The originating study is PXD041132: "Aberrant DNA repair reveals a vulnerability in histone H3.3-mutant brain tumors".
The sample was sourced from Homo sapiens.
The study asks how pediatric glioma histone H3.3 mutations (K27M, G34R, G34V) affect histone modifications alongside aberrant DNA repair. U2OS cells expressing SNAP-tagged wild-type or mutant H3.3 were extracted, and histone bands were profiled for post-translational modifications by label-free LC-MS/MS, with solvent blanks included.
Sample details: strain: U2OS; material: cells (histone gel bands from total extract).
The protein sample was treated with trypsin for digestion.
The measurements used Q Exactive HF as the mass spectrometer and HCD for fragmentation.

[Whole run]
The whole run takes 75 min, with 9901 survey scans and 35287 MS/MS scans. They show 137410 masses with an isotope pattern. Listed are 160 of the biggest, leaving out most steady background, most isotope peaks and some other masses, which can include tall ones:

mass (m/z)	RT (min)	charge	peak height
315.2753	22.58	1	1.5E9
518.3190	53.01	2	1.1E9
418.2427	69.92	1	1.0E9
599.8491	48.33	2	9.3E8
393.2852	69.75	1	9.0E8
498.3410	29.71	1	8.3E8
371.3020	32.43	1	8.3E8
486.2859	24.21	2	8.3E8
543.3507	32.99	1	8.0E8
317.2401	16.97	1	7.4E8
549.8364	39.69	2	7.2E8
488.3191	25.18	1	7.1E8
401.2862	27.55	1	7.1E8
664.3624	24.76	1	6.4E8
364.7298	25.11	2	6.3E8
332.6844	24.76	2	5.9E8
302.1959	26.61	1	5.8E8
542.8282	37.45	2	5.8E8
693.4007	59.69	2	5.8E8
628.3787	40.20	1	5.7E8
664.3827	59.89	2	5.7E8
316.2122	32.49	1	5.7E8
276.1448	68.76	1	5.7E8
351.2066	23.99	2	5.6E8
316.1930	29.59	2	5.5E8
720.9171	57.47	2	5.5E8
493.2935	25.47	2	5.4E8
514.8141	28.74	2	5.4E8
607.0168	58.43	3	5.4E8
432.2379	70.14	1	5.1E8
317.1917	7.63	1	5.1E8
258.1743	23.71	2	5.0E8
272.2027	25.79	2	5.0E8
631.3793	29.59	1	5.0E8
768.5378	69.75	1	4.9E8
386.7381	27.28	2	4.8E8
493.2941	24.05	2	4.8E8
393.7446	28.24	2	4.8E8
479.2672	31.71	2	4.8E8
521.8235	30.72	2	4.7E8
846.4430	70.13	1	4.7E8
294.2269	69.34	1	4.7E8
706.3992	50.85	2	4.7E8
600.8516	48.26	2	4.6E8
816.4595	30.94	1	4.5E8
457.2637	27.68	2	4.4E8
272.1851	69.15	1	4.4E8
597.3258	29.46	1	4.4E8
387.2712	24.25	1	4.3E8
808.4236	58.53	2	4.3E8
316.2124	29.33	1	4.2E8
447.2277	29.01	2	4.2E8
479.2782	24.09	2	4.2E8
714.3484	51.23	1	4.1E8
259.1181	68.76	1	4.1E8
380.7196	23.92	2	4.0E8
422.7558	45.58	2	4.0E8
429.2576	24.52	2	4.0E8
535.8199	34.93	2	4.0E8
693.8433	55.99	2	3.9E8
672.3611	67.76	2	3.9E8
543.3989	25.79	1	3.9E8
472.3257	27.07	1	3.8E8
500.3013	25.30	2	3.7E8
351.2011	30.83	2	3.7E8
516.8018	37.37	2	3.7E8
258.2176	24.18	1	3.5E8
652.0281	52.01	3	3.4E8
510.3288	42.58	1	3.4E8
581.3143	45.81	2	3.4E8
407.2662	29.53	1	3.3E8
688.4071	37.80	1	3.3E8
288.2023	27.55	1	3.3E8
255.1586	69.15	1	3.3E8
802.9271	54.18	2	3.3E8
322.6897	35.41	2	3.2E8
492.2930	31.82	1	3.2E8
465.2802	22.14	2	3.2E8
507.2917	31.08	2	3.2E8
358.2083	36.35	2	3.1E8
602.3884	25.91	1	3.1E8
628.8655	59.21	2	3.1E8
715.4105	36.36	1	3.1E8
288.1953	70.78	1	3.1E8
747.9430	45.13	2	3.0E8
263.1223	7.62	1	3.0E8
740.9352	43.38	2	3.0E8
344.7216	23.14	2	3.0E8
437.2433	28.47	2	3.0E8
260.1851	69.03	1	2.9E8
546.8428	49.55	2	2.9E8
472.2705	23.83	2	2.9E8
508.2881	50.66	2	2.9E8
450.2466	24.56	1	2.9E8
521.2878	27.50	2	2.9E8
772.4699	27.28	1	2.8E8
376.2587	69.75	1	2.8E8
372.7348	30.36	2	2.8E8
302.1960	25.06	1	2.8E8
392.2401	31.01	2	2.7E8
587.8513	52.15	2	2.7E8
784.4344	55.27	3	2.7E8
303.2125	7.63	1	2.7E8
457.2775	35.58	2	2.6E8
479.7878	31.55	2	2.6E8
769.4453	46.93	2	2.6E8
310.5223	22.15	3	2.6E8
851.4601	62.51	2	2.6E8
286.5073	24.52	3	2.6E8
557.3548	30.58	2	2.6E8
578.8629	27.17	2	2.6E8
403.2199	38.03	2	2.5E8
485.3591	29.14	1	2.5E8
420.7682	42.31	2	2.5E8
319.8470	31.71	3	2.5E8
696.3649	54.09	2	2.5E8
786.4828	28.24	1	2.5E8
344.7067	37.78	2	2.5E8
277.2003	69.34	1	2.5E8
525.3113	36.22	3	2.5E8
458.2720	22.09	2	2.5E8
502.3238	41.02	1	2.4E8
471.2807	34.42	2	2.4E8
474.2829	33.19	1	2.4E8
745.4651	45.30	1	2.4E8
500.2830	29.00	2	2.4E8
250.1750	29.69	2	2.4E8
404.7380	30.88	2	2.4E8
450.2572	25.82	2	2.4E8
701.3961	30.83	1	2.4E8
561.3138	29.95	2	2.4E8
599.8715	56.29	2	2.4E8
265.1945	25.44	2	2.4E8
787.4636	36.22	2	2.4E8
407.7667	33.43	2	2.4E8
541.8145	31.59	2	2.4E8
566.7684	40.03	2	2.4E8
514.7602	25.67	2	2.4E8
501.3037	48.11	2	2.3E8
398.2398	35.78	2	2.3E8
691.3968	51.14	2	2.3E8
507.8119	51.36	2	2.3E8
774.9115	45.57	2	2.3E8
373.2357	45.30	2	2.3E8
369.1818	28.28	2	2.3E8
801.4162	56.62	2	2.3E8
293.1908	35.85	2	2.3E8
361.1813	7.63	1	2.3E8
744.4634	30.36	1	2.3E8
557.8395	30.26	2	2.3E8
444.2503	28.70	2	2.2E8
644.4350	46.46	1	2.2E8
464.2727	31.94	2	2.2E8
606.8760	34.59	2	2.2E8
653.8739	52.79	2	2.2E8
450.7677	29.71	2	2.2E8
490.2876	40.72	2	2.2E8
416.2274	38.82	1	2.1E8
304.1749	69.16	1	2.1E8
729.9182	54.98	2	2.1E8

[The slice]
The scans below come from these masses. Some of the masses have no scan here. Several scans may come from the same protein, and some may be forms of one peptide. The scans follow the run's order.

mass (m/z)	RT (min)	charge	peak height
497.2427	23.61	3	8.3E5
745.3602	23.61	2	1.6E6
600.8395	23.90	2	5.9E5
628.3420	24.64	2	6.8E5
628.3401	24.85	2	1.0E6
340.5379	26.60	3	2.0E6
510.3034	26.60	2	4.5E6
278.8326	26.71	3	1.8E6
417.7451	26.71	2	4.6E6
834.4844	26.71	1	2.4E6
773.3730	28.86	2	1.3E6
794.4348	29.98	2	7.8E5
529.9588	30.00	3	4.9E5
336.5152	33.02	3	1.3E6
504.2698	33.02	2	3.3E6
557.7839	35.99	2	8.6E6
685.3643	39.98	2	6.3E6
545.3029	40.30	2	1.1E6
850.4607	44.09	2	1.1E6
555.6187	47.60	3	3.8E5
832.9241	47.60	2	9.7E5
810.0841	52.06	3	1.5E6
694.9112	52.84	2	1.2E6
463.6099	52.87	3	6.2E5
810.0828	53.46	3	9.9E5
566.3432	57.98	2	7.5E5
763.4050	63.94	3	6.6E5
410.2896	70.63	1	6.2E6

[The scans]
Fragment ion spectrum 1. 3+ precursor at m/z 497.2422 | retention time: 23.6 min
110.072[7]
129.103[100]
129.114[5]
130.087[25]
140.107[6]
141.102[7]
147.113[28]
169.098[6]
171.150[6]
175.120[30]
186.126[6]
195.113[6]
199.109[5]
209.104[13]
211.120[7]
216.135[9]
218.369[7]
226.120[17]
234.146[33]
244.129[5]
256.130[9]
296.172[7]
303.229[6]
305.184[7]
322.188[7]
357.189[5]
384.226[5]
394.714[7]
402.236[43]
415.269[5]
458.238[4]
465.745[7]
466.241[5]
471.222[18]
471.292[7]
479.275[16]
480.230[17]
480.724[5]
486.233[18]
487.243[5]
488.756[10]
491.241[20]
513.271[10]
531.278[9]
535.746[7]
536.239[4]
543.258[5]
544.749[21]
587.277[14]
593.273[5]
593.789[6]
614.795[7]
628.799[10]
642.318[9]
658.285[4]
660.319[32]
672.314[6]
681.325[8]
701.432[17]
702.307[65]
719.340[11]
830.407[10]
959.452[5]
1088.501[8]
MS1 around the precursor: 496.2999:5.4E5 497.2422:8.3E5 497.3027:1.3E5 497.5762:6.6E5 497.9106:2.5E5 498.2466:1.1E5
ID: AREETDKEEPASK
Certainty: 99%
From: Lupus La protein (SSB, P05455)
Matched peaks:
129.10  y1-H2O
129.11  R immonium
130.09  y1-NH3
141.10  PA-CO internal
147.11  y1
169.10  PA internal
211.12  b2-NH3
216.14  y2-H2O
234.15  y2
244.13  DK internal
256.13  PAS internal
305.18  y3
357.19  b3
384.23  y4-H2O
394.71  y7++
402.24  y4
458.24  a4
471.22  b8-H2O++
480.23  b8++
486.23  b4
491.24  p-H2O+++
513.27  y5-H2O
531.28  y5
535.75  b9-H2O++
536.24  b9-NH3++
544.75  b9++
587.28  b5
593.27  b10++
628.80  b11++
642.32  y6-H2O
660.32  y6
672.31  b12++
702.31  b6
830.41  b7
959.45  b8
1088.50  b9

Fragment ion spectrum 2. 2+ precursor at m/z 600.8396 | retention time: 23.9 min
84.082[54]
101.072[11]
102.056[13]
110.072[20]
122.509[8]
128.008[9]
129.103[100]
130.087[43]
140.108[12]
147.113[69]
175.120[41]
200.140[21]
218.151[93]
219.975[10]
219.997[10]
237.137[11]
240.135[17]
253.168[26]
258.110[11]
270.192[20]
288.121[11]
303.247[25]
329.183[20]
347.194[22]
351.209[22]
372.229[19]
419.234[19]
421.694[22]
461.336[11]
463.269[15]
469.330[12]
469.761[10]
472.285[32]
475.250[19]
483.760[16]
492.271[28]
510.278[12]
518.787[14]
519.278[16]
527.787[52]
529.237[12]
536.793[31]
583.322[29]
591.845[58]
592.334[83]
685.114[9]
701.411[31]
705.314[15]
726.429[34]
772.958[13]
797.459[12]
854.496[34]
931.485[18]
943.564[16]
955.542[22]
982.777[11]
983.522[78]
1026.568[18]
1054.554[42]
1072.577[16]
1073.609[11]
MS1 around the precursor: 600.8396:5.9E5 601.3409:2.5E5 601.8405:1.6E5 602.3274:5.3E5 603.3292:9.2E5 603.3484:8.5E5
ID: LRAKQEQEAK
Certainty: 99%
From: Lupus La protein (SSB, P05455)
Matched peaks:
84.08  K-NH3 immonium
101.07  Q immonium
102.06  E immonium
129.10  y1-H2O
130.09  y1-NH3
147.11  y1
200.14  y2-H2O
218.15  y2
253.17  b2-NH3
258.11  QE internal
270.19  b2
329.18  y3-H2O
347.19  y3
419.23  b7-NH3++
469.33  b4
475.25  y4
483.76  b8-NH3++
492.27  b8++
518.79  b9-H2O++
519.28  b9-NH3++
527.79  b9++
591.85  p-H2O++
592.33  p-NH3++
726.43  b6
854.50  b7
931.49  y8
955.54  a8
983.52  b8
1026.57  a9
1054.55  b9

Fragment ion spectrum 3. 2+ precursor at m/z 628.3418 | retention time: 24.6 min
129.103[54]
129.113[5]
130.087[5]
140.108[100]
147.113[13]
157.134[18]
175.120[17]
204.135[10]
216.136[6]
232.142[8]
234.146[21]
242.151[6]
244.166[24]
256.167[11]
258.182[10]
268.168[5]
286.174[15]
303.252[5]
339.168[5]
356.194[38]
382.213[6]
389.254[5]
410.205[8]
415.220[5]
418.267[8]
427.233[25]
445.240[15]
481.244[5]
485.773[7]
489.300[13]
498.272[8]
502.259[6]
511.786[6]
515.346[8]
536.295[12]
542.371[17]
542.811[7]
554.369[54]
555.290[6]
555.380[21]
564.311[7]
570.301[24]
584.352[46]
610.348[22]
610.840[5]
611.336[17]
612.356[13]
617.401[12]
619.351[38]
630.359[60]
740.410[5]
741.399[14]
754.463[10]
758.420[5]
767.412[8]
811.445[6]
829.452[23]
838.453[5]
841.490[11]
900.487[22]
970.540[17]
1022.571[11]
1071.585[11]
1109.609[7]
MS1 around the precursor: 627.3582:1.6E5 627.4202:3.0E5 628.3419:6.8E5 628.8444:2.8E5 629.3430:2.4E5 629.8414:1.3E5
ID: GNK[Propionyl]AAQPGSGKGK
Certainty: 90%
From: Lupus La protein (SSB, P05455)
Matched peaks:
129.10  y1-H2O
130.09  y1-NH3
147.11  y1
204.14  y2
339.17  b3-NH3
356.19  b3
389.25  y4
410.21  b4-NH3
427.23  b4
481.24  b5-NH3
498.27  b5
542.81  y11++
555.29  b12++
612.36  y7-H2O
630.36  y7
740.41  y8-H2O
741.40  y8-NH3
758.42  y8
811.45  y9-H2O
829.45  y9
900.49  y10

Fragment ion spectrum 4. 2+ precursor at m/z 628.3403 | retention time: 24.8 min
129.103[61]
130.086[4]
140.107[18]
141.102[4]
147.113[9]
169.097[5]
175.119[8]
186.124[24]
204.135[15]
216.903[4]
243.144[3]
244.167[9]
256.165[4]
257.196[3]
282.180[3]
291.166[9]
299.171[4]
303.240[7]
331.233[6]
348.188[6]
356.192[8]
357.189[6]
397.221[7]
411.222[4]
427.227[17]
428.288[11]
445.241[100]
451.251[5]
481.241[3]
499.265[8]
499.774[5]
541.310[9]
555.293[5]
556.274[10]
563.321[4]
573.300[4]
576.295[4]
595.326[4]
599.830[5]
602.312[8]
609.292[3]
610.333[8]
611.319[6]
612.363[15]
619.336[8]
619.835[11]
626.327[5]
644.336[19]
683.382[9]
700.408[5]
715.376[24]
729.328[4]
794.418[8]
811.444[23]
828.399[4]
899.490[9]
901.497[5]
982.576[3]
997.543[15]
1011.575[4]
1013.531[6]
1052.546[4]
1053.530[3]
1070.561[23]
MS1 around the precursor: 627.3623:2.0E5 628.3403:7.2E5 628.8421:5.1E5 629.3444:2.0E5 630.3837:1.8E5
ID: GKGNK[Propionyl]AAQPGSGK
Certainty: 90%
From: Lupus La protein (SSB, P05455)
Matched peaks:
129.10  y1-H2O
130.09  y1-NH3
147.11  y1
169.10  b2-NH3
186.12  b2
204.14  y2
243.14  b3
256.17  K[Propionyl]A internal
291.17  y3
299.17  NK[Propionyl] internal
348.19  y4
356.19  GNK[Propionyl] internal
357.19  b4
397.22  b8-H2O++
427.23  y5-H2O
445.24  y5
541.31  b5
555.29  b12++
556.27  y6-NH3
573.30  y6
595.33  b6-NH3
599.83  y12++
619.34  p-H2O++
619.84  p-NH3++
626.33  y7-H2O
644.34  y7
683.38  b7
715.38  y8
794.42  b8-NH3
811.44  b8
899.49  y9
1013.53  y10
1052.55  b11
1053.53  y11-NH3
1070.56  y11

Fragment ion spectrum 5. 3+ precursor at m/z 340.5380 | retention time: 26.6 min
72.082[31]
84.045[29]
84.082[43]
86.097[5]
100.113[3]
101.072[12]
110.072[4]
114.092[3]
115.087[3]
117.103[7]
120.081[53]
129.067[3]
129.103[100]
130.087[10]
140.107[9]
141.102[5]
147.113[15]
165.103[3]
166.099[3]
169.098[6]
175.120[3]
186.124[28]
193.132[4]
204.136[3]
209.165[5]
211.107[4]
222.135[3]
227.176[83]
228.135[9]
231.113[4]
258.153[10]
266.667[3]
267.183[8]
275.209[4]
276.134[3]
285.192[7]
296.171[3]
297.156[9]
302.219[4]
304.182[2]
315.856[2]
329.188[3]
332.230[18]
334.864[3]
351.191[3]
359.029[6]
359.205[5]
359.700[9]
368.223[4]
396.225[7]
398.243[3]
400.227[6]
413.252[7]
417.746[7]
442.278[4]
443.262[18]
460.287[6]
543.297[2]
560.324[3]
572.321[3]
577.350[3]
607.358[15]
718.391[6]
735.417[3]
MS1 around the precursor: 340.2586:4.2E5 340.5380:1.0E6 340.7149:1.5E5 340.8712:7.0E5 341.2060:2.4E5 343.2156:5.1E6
ID: GKVQFQGKK
Certainty: 99%
From: Lupus La protein (SSB, P05455)
Matched peaks:
72.08  V immonium
84.05  Q-NH3 immonium
84.08  K-NH3 immonium
101.07  Q immonium
120.08  F immonium
129.10  y1-H2O
130.09  y1-NH3
147.11  y1
169.10  b2-NH3
186.12  b2
222.14  y4-NH3++
267.18  b3-H2O
275.21  y2
285.19  b3
304.18  y5++
332.23  y3
334.86  p-NH3+++
359.70  y6-NH3++
396.23  b4-NH3
413.25  b4
417.75  y7++
442.28  y4-H2O
443.26  y4-NH3
460.29  y4
543.30  b5-NH3
560.32  b5
607.36  y5
718.39  y6-NH3
735.42  y6

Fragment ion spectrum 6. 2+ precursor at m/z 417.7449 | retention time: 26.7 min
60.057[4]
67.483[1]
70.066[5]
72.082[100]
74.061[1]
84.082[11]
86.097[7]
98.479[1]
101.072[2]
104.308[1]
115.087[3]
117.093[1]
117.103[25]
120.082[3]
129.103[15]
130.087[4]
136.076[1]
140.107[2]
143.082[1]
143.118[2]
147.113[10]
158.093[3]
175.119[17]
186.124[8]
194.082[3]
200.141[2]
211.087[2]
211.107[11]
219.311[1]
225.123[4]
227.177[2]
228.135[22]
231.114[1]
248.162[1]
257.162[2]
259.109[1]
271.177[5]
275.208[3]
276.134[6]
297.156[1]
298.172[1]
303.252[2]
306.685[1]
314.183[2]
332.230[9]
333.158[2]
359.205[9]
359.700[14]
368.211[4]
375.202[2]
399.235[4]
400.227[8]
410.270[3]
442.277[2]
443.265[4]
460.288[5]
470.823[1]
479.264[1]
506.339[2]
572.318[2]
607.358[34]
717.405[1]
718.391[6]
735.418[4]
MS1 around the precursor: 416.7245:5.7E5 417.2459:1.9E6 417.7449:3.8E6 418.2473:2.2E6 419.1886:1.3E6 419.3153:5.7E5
Against scan 5, this peptide measures about 185.12 Da lighter. Recurring here: that scan's y1, y2, y3, y4, y5 and y6. Shifted by that mass: that scan's b4 to 228.14 (b2 here), b5 to 375.20 (b3 here).
ID: VQFQGKK
Certainty: 99%
From: Lupus La protein (SSB, P05455)
Matched peaks:
72.08  V immonium
84.08  K-NH3 immonium
101.07  Q immonium
120.08  F immonium
129.10  y1-H2O
130.09  y1-NH3
147.11  y1
186.12  GK internal
200.14  a2
211.11  b2-NH3
228.14  b2
275.21  y2
276.13  QF internal
314.18  QGK internal
332.23  y3
333.16  FQG internal
359.70  y6-NH3++
368.21  y6++
375.20  b3
442.28  y4-H2O
443.27  y4-NH3
460.29  y4
607.36  y5
718.39  y6-NH3
735.42  y6

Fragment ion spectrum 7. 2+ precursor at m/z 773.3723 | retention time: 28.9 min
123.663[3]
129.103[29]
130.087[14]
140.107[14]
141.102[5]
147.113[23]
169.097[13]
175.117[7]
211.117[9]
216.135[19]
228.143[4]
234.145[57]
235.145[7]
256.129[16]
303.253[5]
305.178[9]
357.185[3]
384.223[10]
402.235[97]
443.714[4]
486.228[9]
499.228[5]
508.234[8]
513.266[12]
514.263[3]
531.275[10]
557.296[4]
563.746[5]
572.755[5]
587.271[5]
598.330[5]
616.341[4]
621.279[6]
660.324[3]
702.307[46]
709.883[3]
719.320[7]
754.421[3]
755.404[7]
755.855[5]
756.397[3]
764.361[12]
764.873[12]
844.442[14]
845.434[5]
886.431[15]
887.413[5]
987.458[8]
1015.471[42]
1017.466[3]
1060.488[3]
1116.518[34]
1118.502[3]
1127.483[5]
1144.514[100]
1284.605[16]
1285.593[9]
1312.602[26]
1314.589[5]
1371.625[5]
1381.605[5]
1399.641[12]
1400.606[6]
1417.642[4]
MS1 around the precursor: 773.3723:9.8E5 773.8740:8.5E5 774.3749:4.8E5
Compared with scan 1, the neutral mass is about 56.03 Da heavier. Shared peaks include that scan's b5, b6, y1, y2, y3, y4, y5 and y6. Moved by the same mass, divided by the ion's charge: that scan's b7 to 886.43, b8 to 1015.47, b8++ to 508.23, b9 to 1144.51, b9++ to 572.76.
ID: AREETDK[Propionyl]EEPASK
Certainty: 90%
From: Lupus La protein (SSB, P05455)
Matched peaks:
129.10  y1-H2O
130.09  y1-NH3
141.10  PA-CO internal
147.11  y1
169.10  PA internal
211.12  b2-NH3
216.14  y2-H2O
228.14  b2
234.15  y2
256.13  PAS internal
305.18  y3
357.19  b3
384.22  y4-H2O
402.24  y4
443.71  b7++
486.23  b4
499.23  b8-H2O++
508.23  b8++
513.27  y5-H2O
531.28  y5
563.75  b9-H2O++
572.76  b9++
587.27  b5
621.28  b10++
660.32  y6
702.31  b6
764.36  p-H2O++
764.87  p-NH3++
844.44  y7
886.43  b7
1015.47  b8
1116.52  a9
1127.48  b9-NH3
1144.51  b9
1284.61  a11
1312.60  b11
1381.61  b12-H2O
1399.64  b12

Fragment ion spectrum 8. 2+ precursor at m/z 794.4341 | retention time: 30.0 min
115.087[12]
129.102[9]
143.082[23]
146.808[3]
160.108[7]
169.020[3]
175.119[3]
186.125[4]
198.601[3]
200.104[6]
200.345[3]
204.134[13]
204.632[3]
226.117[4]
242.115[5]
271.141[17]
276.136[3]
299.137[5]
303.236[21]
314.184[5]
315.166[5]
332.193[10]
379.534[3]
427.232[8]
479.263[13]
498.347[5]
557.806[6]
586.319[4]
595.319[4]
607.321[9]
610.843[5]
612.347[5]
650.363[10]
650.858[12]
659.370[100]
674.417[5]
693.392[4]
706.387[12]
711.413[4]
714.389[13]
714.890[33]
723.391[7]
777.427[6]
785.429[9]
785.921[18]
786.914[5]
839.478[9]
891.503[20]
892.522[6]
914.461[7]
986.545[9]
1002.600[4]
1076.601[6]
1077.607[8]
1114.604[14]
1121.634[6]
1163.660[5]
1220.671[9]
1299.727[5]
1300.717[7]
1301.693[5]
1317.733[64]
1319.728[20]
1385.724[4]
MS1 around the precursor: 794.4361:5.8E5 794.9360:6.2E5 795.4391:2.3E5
ID: AAQPGSGKGKVQFQGK
Certainty: 99%
From: Lupus La protein (SSB, P05455)
Matched peaks:
115.09  a2
129.10  y1-H2O
143.08  b2
186.13  y2-H2O
200.10  AQ internal
204.13  y2
242.12  PGS internal
271.14  b3
276.14  QF internal
299.14  PGSG internal
314.18  y3-H2O
315.17  y3-NH3
332.19  y3
427.23  PGSGK internal
479.26  y4
607.32  y5
610.84  y12++
650.36  y13-H2O++
650.86  y13-NH3++
659.37  y13++
706.39  y6
714.39  y14-H2O++
714.89  y14-NH3++
723.39  y14++
785.43  p-H2O++
785.92  p-NH3++
891.50  y8
1163.66  y11
1220.67  y12
1299.73  y13-H2O
1300.72  y13-NH3
1317.73  y13

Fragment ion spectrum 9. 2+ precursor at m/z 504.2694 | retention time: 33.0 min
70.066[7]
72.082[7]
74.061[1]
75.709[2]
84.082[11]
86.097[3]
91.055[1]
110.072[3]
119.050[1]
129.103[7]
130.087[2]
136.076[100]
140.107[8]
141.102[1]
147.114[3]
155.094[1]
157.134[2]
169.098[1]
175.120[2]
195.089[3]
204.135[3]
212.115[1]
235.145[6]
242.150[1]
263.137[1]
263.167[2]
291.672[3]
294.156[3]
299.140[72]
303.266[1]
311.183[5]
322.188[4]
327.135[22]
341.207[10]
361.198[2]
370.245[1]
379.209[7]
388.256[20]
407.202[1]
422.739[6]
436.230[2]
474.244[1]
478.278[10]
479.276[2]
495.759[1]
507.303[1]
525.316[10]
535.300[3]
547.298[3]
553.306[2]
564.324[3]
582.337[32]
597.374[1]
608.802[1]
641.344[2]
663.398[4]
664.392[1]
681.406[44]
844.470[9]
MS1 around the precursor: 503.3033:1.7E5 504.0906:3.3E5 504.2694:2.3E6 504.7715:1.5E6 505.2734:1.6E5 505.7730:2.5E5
ID: YYVGHK[Propionyl]GK
Certainty: 90%
From: Protein mago nashi homolog 2 (MAGOHB, Q96A72) (or a close relative)
Matched peaks:
72.08  V immonium
84.08  K-NH3 immonium
110.07  H immonium
129.10  y1-H2O
130.09  y1-NH3
136.08  Y immonium
147.11  y1
195.09  GH internal
204.14  y2
242.15  K[Propionyl]G internal
291.67  y5++
294.16  VGH internal
299.14  a2
322.19  HK[Propionyl] internal
327.14  b2
341.21  y6++
370.25  y3-H2O
379.21  GHK[Propionyl] internal
388.26  y3
422.74  y7++
436.23  GHK[Propionyl]G internal
478.28  VGHK[Propionyl] internal
495.76  p-NH3++
507.30  y4-H2O
525.32  y4
582.34  y5
681.41  y6
844.47  y7

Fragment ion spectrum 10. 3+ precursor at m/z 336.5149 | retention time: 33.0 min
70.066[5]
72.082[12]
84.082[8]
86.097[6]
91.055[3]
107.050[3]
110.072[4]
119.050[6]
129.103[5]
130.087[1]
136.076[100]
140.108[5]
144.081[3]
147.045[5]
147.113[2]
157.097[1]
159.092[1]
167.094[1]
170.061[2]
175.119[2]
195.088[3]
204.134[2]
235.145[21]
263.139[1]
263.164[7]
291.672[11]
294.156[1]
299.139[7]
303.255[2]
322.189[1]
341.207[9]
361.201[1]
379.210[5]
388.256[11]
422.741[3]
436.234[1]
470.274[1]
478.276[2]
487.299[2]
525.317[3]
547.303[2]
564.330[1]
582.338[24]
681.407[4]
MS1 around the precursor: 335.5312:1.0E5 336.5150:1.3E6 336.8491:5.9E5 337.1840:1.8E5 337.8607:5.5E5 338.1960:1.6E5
Same neutral mass as scan 9, at another charge and at about the same time. Shared peaks include scan 9's y2, y3, y4, y5, y5++, y6, y6++ and y7++.
ID: YYVGHK[Propionyl]GK
Certainty: 90%
From: Protein mago nashi homolog 2 (MAGOHB, Q96A72) (or a close relative)
Matched peaks:
72.08  V immonium
84.08  K-NH3 immonium
110.07  H immonium
129.10  y1-H2O
130.09  y1-NH3
136.08  Y immonium
147.11  y1
157.10  VG internal
167.09  GH-CO internal
195.09  GH internal
204.13  y2
235.15  YV-CO internal
263.14  YV internal
263.16  y4++
291.67  y5++
294.16  VGH internal
299.14  a2
322.19  HK[Propionyl] internal
341.21  y6++
379.21  GHK[Propionyl] internal
388.26  y3
422.74  y7++
436.23  GHK[Propionyl]G internal
478.28  VGHK[Propionyl] internal
525.32  y4
582.34  y5
681.41  y6

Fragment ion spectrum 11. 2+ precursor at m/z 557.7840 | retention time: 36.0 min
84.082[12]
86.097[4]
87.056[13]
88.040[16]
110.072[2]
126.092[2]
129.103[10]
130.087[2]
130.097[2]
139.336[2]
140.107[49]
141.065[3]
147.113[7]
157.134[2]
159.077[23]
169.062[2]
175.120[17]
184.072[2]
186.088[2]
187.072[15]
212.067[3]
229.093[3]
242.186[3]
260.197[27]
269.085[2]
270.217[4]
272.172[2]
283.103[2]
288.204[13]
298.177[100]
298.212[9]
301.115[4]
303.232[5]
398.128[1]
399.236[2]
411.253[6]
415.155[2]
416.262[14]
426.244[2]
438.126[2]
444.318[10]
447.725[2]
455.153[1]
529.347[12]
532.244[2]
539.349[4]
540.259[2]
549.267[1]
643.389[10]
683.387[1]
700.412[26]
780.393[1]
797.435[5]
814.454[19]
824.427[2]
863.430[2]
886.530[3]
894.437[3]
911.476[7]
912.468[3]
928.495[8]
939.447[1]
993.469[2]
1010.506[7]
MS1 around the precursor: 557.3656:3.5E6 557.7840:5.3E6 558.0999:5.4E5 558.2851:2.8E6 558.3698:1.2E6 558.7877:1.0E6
ID: DANNGNLQLR
Certainty: 99%
From: Lupus La protein (SSB, P05455)
Matched peaks:
86.10  L/I immonium
87.06  N immonium
88.04  a1
159.08  a2
169.06  b2-H2O
175.12  y1
187.07  b2
283.10  b3-H2O
288.20  y2
301.12  b3
398.13  b4-NH3
399.24  y3-NH3
415.16  b4
416.26  y3
455.15  b5-NH3
529.35  y4
549.27  p-NH3++
643.39  y5
683.39  y6-NH3
700.41  y6
797.44  y7-NH3
814.45  y7
911.48  y8-NH3
928.50  y8

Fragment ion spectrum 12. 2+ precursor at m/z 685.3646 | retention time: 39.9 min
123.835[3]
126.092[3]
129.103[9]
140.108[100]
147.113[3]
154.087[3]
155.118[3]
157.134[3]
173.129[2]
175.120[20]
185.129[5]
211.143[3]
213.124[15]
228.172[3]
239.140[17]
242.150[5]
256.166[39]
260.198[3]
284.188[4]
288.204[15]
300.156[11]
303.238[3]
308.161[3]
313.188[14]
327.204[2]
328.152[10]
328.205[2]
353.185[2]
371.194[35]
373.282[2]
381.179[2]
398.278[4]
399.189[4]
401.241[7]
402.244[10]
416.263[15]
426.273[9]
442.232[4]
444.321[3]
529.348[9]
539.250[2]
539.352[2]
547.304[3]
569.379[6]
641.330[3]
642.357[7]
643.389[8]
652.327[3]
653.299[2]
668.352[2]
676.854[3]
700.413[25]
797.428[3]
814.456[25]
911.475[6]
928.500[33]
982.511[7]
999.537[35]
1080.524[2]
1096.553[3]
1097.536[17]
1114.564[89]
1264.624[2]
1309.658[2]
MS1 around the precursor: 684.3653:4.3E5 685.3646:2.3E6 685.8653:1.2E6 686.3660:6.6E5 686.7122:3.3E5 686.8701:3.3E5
Compared with scan 11, the neutral mass is about 255.16 Da heavier. Shared peaks include that scan's y1, y2, y3, y4, y5, y6, y7 and y8. Moved by the same mass: scan 11's b2 to 442.23 (b4 here).
ID: AK[Propionyl]DANNGNLQLR
Certainty: 90%
From: Lupus La protein (SSB, P05455)
Matched peaks:
175.12  y1
228.17  a2
239.14  b2-NH3
242.15  LQ internal
256.17  b2
288.20  y2
300.16  K[Propionyl]D internal
353.19  b3-H2O
371.19  b3
416.26  y3
442.23  b4
529.35  y4
539.25  b5-NH3
641.33  y11-NH3++
643.39  y5
676.85  p-NH3++
700.41  y6
797.43  y7-NH3
814.46  y7
911.48  y8-NH3
928.50  y8
982.51  y9-NH3
999.54  y9
1096.55  y10-H2O
1097.54  y10-NH3
1114.56  y10

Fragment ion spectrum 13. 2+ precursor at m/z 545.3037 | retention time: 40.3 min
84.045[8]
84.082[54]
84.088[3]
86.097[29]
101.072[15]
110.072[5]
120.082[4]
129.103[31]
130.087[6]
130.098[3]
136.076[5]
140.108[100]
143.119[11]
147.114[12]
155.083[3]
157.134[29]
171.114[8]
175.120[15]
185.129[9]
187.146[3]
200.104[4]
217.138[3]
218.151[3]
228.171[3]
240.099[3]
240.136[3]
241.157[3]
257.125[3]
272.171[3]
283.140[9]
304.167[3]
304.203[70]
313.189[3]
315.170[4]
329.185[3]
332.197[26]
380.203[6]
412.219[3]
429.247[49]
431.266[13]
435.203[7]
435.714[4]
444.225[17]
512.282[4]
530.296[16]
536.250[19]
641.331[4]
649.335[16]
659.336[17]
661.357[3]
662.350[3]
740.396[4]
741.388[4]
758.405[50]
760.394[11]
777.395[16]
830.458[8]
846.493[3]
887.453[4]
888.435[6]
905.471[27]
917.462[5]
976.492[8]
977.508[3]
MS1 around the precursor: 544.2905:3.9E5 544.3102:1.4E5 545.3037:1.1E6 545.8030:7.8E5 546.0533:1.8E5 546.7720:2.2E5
ID: K[Propionyl]FVETPGQK
Certainty: 90%
From: Lupus La protein (SSB, P05455)
Matched peaks:
84.05  E-H2O immonium
84.08  K-NH3 immonium
101.07  Q immonium
120.08  F immonium
129.10  y1-H2O
130.09  y1-NH3
147.11  y1
155.08  PG internal
157.13  a1
283.14  PGQ internal
304.20  a2
315.17  b2-NH3
332.20  b2
412.22  y4-NH3
429.25  y4
431.27  b3
512.28  y5-H2O
530.30  y5
641.33  y6-H2O
659.34  y6
661.36  b5
740.40  b6-H2O
741.39  b6-NH3
758.41  b6
887.45  y8-H2O
888.44  y8-NH3
905.47  y8

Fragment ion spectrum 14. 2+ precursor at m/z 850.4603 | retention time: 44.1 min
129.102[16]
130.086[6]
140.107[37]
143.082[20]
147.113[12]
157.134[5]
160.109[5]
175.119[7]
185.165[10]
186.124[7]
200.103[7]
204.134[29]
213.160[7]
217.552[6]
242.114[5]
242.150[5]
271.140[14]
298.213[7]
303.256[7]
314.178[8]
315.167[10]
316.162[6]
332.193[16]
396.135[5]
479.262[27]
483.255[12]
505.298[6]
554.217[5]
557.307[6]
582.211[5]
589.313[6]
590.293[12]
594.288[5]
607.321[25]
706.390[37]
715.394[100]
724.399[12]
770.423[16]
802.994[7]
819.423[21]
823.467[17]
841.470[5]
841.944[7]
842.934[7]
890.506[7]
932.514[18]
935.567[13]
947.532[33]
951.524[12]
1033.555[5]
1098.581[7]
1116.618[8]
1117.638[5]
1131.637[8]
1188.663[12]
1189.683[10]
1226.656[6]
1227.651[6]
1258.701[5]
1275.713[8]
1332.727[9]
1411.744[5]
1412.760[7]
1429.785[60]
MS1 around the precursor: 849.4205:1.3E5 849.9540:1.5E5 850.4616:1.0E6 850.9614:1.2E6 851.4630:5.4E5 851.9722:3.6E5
Relative to scan 8, this peptide measures about 112.05 Da heavier. Recurring here: scan 8's b2, b3, y2, y3, y4, y5 and y6. Moved by the same mass, divided by the ion's charge: that scan's y11 to 1275.71, y12 to 1332.73, y13 to 1429.79, y13++ to 715.39.
ID: AAQPGSGK[Propionyl]GK[Propionyl]VQFQGK
Certainty: 90%
From: Lupus La protein (SSB, P05455)
Matched peaks:
129.10  y1-H2O
130.09  y1-NH3
143.08  b2
147.11  y1
186.12  y2-H2O
200.10  AQ internal
204.13  y2
242.11  PGS internal
242.15  GK[Propionyl] internal
271.14  b3
315.17  y3-NH3
332.19  y3
479.26  y4
483.26  PGSGK[Propionyl] internal
590.29  y5-NH3
607.32  y5
706.39  y6
715.39  y13++
770.42  y14-H2O++
841.94  p-NH3++
890.51  y7
947.53  y8
1275.71  y11
1332.73  y12
1412.76  y13-NH3
1429.79  y13

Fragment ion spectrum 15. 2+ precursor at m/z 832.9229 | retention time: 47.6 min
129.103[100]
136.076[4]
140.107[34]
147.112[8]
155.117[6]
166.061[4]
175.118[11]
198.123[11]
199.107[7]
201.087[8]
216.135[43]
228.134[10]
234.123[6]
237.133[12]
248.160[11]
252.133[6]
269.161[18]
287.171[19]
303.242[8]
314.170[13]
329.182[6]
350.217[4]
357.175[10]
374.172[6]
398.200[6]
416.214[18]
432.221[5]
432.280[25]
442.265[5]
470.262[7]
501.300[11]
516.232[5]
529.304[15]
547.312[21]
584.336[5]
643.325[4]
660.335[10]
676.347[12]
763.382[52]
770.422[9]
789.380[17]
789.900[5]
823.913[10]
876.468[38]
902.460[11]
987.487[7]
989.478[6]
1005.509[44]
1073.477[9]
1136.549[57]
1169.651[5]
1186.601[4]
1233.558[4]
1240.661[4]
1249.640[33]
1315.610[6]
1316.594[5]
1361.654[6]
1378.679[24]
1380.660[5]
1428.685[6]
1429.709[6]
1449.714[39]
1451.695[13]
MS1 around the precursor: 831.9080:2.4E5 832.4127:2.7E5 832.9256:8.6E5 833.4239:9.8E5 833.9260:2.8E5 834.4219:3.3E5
ID: SKAELMEISEDK[Propionyl]TK
Certainty: 90%
From: Lupus La protein (SSB, P05455)
Matched peaks:
129.10  y1-H2O
147.11  y1
198.12  b2-H2O
199.11  b2-NH3
201.09  AE internal
216.14  b2
248.16  y2
269.16  b3-H2O
287.17  b3
314.17  AEL internal
329.18  KAE internal
374.17  ELM internal
398.20  b4-H2O
416.21  b4
432.28  y3
442.27  KAEL internal
501.30  a5
516.23  SEDK[Propionyl] internal
529.30  b5
547.31  y4
660.34  b6
676.35  y5
763.38  y6
789.38  b7
823.91  p-H2O++
876.47  y7
902.46  b8
987.49  y8-H2O
1005.51  y8
1136.55  y9
1233.56  b11
1249.64  y10
1361.65  y11-NH3
1378.68  y11
1449.71  y12

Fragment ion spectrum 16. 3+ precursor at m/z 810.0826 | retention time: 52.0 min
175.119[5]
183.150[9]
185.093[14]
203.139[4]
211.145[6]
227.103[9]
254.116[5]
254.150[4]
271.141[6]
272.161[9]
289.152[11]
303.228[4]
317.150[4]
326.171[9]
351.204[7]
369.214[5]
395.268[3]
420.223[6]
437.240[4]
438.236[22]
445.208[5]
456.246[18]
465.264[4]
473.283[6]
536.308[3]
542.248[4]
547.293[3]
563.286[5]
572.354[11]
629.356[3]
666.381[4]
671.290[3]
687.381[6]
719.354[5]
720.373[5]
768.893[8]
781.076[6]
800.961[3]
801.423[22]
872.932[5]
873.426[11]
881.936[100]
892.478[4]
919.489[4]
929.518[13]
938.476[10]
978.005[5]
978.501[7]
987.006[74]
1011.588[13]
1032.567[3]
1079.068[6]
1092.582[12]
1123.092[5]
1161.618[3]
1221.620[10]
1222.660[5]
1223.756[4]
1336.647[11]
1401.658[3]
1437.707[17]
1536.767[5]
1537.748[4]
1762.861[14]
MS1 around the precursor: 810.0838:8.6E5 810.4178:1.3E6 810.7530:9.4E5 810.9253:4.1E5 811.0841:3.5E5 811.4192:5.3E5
ID: SPSK[Propionyl]PLPEVTDEYKNDVK[Propionyl]NR
Certainty: 90%
From: Lupus La protein (SSB, P05455)
Matched peaks:
175.12  y1
183.15  PL-CO internal
185.09  b2
211.15  PL internal
227.10  PE internal
254.12  b3-H2O
254.15  SK[Propionyl]-H2O internal
272.16  SK[Propionyl] internal
326.17  PEV internal
351.20  PSK[Propionyl]-H2O internal
369.21  PSK[Propionyl] internal
395.27  K[Propionyl]PL internal
437.24  PLPE internal
438.24  b4-H2O
456.25  b4
465.26  y7++
473.28  y3
536.31  PLPEV internal
542.25  PEVTD internal
572.35  y4
666.38  b6
671.29  PEVTDE internal
687.38  y5
719.35  y11++
768.89  y12++
781.08  y19+++
801.42  y6
872.93  y14-H2O++
873.43  y14-NH3++
881.94  y14++
892.48  b8
929.52  y7
938.48  y15++
978.01  y16-H2O++
978.50  y16-H2O++ M+1
987.01  y16++
1079.07  y17++
1092.58  b10
1221.62  y9
1437.71  y11
1536.77  y12
1762.86  y14

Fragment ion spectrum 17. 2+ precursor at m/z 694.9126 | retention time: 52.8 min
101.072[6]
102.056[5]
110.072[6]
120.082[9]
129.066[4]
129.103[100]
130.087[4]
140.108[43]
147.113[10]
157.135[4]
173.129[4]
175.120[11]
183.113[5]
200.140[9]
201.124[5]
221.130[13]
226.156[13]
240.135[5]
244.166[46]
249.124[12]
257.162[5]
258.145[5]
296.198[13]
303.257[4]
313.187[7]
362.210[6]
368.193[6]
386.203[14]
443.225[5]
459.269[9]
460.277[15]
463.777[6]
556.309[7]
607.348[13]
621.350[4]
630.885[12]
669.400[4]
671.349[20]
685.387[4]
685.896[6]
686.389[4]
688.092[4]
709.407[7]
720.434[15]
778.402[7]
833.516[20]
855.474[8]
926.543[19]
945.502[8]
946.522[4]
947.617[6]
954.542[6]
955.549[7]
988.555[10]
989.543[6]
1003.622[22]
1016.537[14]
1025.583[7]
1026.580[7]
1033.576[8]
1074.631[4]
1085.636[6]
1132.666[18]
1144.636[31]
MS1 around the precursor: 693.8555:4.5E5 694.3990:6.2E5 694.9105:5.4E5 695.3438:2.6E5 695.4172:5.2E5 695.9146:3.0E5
ID: GAKEGIILFK[Propionyl]EK
Certainty: 90%
From: Lupus La protein (SSB, P05455)
Matched peaks:
101.07  a2
102.06  E immonium
120.08  F immonium
129.07  b2
129.10  y1-H2O
130.09  y1-NH3
147.11  y1
240.14  b3-NH3
257.16  b3
258.15  y2-H2O
368.19  b4-H2O
386.20  b4
443.23  b5
460.28  y3
556.31  b6
607.35  y4
630.89  y10++
669.40  b7
720.43  y5
833.52  y6
1003.62  y8
1132.67  y9

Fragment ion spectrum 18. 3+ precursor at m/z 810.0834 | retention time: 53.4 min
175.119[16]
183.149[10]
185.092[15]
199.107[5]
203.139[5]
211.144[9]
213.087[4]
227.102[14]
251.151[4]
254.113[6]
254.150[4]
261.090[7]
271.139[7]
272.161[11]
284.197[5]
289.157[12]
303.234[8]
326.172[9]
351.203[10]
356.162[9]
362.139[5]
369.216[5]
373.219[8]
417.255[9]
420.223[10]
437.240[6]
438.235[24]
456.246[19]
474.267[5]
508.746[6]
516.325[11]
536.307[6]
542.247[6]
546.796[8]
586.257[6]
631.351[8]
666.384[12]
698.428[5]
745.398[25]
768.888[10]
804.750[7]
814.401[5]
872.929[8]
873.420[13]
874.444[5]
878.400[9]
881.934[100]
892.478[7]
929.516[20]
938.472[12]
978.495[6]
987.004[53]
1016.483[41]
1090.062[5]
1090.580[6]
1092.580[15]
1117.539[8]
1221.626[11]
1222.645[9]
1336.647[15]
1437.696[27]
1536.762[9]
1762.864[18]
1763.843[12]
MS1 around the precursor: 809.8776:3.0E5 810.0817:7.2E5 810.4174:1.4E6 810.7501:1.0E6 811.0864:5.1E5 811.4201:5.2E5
Same precursor as scan 16. A modification may sit on another residue here, which would move the fragments between the two sites. The peaks in common include that scan's y9, y11, y12, y12++, y14, y14++, y15++ and y16++.
ID: SPSK[Propionyl]PLPEVTDEYK[Propionyl]NDVKNR
Certainty: 90%
From: Lupus La protein (SSB, P05455)
Matched peaks:
175.12  y1
183.15  PL-CO internal
185.09  b2
199.11  PE-CO internal
211.14  PL internal
227.10  PE internal
254.11  b3-H2O
254.15  SK[Propionyl]-H2O internal
272.16  SK[Propionyl] internal
289.16  y2
326.17  PEV internal
351.20  PSK[Propionyl]-H2O internal
369.22  PSK[Propionyl] internal
373.22  b7-H2O++
417.26  y3
437.24  PLPE internal
438.24  b4-H2O
456.25  b4
516.33  y4
536.31  PLPEV internal
542.25  PEVTD internal
546.80  b10++
631.35  y5
666.38  b6
745.40  y6
768.89  y12++
872.93  y14-H2O++
873.42  y14-NH3++
881.93  y14++
892.48  b8
929.52  y7
938.47  y15++
978.50  y16-NH3++
987.00  y16++
1092.58  b10
1221.63  y9
1336.65  b12
1437.70  y11
1536.76  y12
1762.86  y14

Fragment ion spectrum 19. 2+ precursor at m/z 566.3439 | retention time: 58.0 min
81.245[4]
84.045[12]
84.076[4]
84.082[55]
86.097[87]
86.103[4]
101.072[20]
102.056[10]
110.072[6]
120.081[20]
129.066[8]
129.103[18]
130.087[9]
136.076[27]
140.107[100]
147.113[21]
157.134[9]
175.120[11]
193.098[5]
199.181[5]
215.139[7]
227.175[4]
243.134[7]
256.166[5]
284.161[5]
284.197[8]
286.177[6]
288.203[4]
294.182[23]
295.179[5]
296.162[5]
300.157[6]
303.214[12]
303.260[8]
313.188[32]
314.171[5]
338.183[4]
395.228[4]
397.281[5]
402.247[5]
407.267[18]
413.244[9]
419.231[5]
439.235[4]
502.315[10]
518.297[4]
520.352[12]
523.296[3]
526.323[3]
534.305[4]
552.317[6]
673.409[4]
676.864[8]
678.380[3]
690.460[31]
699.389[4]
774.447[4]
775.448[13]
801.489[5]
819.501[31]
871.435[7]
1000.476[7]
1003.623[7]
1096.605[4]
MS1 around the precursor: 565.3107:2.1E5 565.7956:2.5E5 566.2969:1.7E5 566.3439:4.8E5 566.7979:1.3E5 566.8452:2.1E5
Compared with scan 17, the neutral mass is about 257.14 Da lighter. The peaks in common include that scan's b2 and y1. Moved by the same mass, divided by the ion's charge: scan 17's y10++ to 502.32 (y8++ here).
ID: GAK[Propionyl]EGIILFK
Certainty: 90%
From: Lupus La protein (SSB, P05455)
Matched peaks:
84.05  E-H2O immonium
84.08  K-NH3 immonium
86.10  L/I immonium
101.07  a2
102.06  E immonium
120.08  F immonium
129.07  b2
129.10  y1-H2O
130.09  y1-NH3
147.11  y1
199.18  II-CO internal
227.18  II internal
256.17  AK[Propionyl] internal
284.20  GII internal
286.18  K[Propionyl]E-CO internal
294.18  y2
295.18  b3-H2O
296.16  b3-NH3
300.16  EGI internal
313.19  b3
314.17  K[Propionyl]E internal
397.28  GIIL internal
407.27  y3
413.24  EGII internal
502.32  y8++
520.35  y4
690.46  y6
801.49  y7-H2O
819.50  y7
1003.62  y8

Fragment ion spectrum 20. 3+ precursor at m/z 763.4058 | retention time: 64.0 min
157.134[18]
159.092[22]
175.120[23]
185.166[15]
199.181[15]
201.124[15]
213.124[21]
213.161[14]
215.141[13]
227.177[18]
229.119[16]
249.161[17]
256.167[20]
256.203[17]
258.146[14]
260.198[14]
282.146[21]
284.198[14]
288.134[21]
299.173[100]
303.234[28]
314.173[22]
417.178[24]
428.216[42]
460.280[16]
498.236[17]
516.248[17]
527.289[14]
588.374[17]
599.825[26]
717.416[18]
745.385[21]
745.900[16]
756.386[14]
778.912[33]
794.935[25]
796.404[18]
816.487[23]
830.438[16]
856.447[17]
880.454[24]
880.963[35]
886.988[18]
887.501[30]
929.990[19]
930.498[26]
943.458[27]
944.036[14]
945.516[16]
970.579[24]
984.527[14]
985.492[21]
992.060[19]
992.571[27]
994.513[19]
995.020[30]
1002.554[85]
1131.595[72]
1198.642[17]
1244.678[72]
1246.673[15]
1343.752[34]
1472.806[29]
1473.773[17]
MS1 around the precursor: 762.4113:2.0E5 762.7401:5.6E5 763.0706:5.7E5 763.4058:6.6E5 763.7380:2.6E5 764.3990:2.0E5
ID: NK[Propionyl]EVTWEVLEGEVEKEALK isolated at M+2
Certainty: 90%
From: Lupus La protein (SSB, P05455)
Matched peaks:
159.09  W immonium
185.17  VL-CO internal
201.12  VT internal
213.16  VL internal
229.12  EV internal
258.15  EK internal
260.20  y2
282.15  b2-NH3
288.13  TW internal
299.17  b2
314.17  K[Propionyl]E internal
417.18  TWE internal
428.22  b3
460.28  y4
516.25  EVTW internal
527.29  b4
588.37  y5
717.42  y6
796.40  b6-H2O
816.49  y7
880.45  y15++
880.96  y15++ M+1
929.99  y16++
930.50  y16++ M+1
943.46  b7
945.52  y8
984.53  y9-H2O
994.51  y17++
995.02  y17++ M+1
1002.55  y9
1131.60  y10
1244.68  y11
1343.75  y12
1472.81  y13

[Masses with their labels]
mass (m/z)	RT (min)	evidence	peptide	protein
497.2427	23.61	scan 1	AREETDKEEPASK	SSB
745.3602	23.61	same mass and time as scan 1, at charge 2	AREETDKEEPASK	SSB
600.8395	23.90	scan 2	LRAKQEQEAK	SSB
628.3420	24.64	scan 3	GNK[Propionyl]AAQPGSGKGK	SSB
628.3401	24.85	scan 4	GKGNK[Propionyl]AAQPGSGK	SSB
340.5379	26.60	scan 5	GKVQFQGKK	SSB
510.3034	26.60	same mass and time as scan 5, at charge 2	GKVQFQGKK	SSB
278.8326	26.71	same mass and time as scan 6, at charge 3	VQFQGKK	SSB
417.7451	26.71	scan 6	VQFQGKK	SSB
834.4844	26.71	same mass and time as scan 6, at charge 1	VQFQGKK	SSB
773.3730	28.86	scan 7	AREETDK[Propionyl]EEPASK	SSB
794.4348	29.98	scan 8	AAQPGSGKGKVQFQGK	SSB
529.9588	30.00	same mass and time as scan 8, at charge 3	AAQPGSGKGKVQFQGK	SSB
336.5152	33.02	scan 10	YYVGHK[Propionyl]GK	MAGOHB (or a close relative)
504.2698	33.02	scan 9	YYVGHK[Propionyl]GK	MAGOHB (or a close relative)
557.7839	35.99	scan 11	DANNGNLQLR	SSB
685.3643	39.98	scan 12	AK[Propionyl]DANNGNLQLR	SSB
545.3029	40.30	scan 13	K[Propionyl]FVETPGQK	SSB
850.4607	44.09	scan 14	AAQPGSGK[Propionyl]GK[Propionyl]VQFQGK	SSB
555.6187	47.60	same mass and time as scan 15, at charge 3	SKAELMEISEDK[Propionyl]TK	SSB
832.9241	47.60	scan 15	SKAELMEISEDK[Propionyl]TK	SSB
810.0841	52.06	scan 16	SPSK[Propionyl]PLPEVTDEYKNDVK[Propionyl]NR	SSB
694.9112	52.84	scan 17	GAKEGIILFK[Propionyl]EK	SSB
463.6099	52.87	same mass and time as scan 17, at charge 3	GAKEGIILFK[Propionyl]EK	SSB
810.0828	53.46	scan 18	SPSK[Propionyl]PLPEVTDEYK[Propionyl]NDVKNR	SSB
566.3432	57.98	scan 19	GAK[Propionyl]EGIILFK	SSB
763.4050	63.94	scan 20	NK[Propionyl]EVTWEVLEGEVEKEALK isolated at M+2	SSB
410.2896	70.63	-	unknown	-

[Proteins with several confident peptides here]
- Scans 1, 2, 3, 4, 5, 6, 7, 8, 11, 12, 13, 14, 15, 16, 17, 18, 19 and 20: 15 peptides of Lupus La protein (SSB, P05455). These scans cover residues 75-88, 92-111, 166-174, 205-214, 267-278, 286-316, 340-361 and 385-397 of its 408 residues.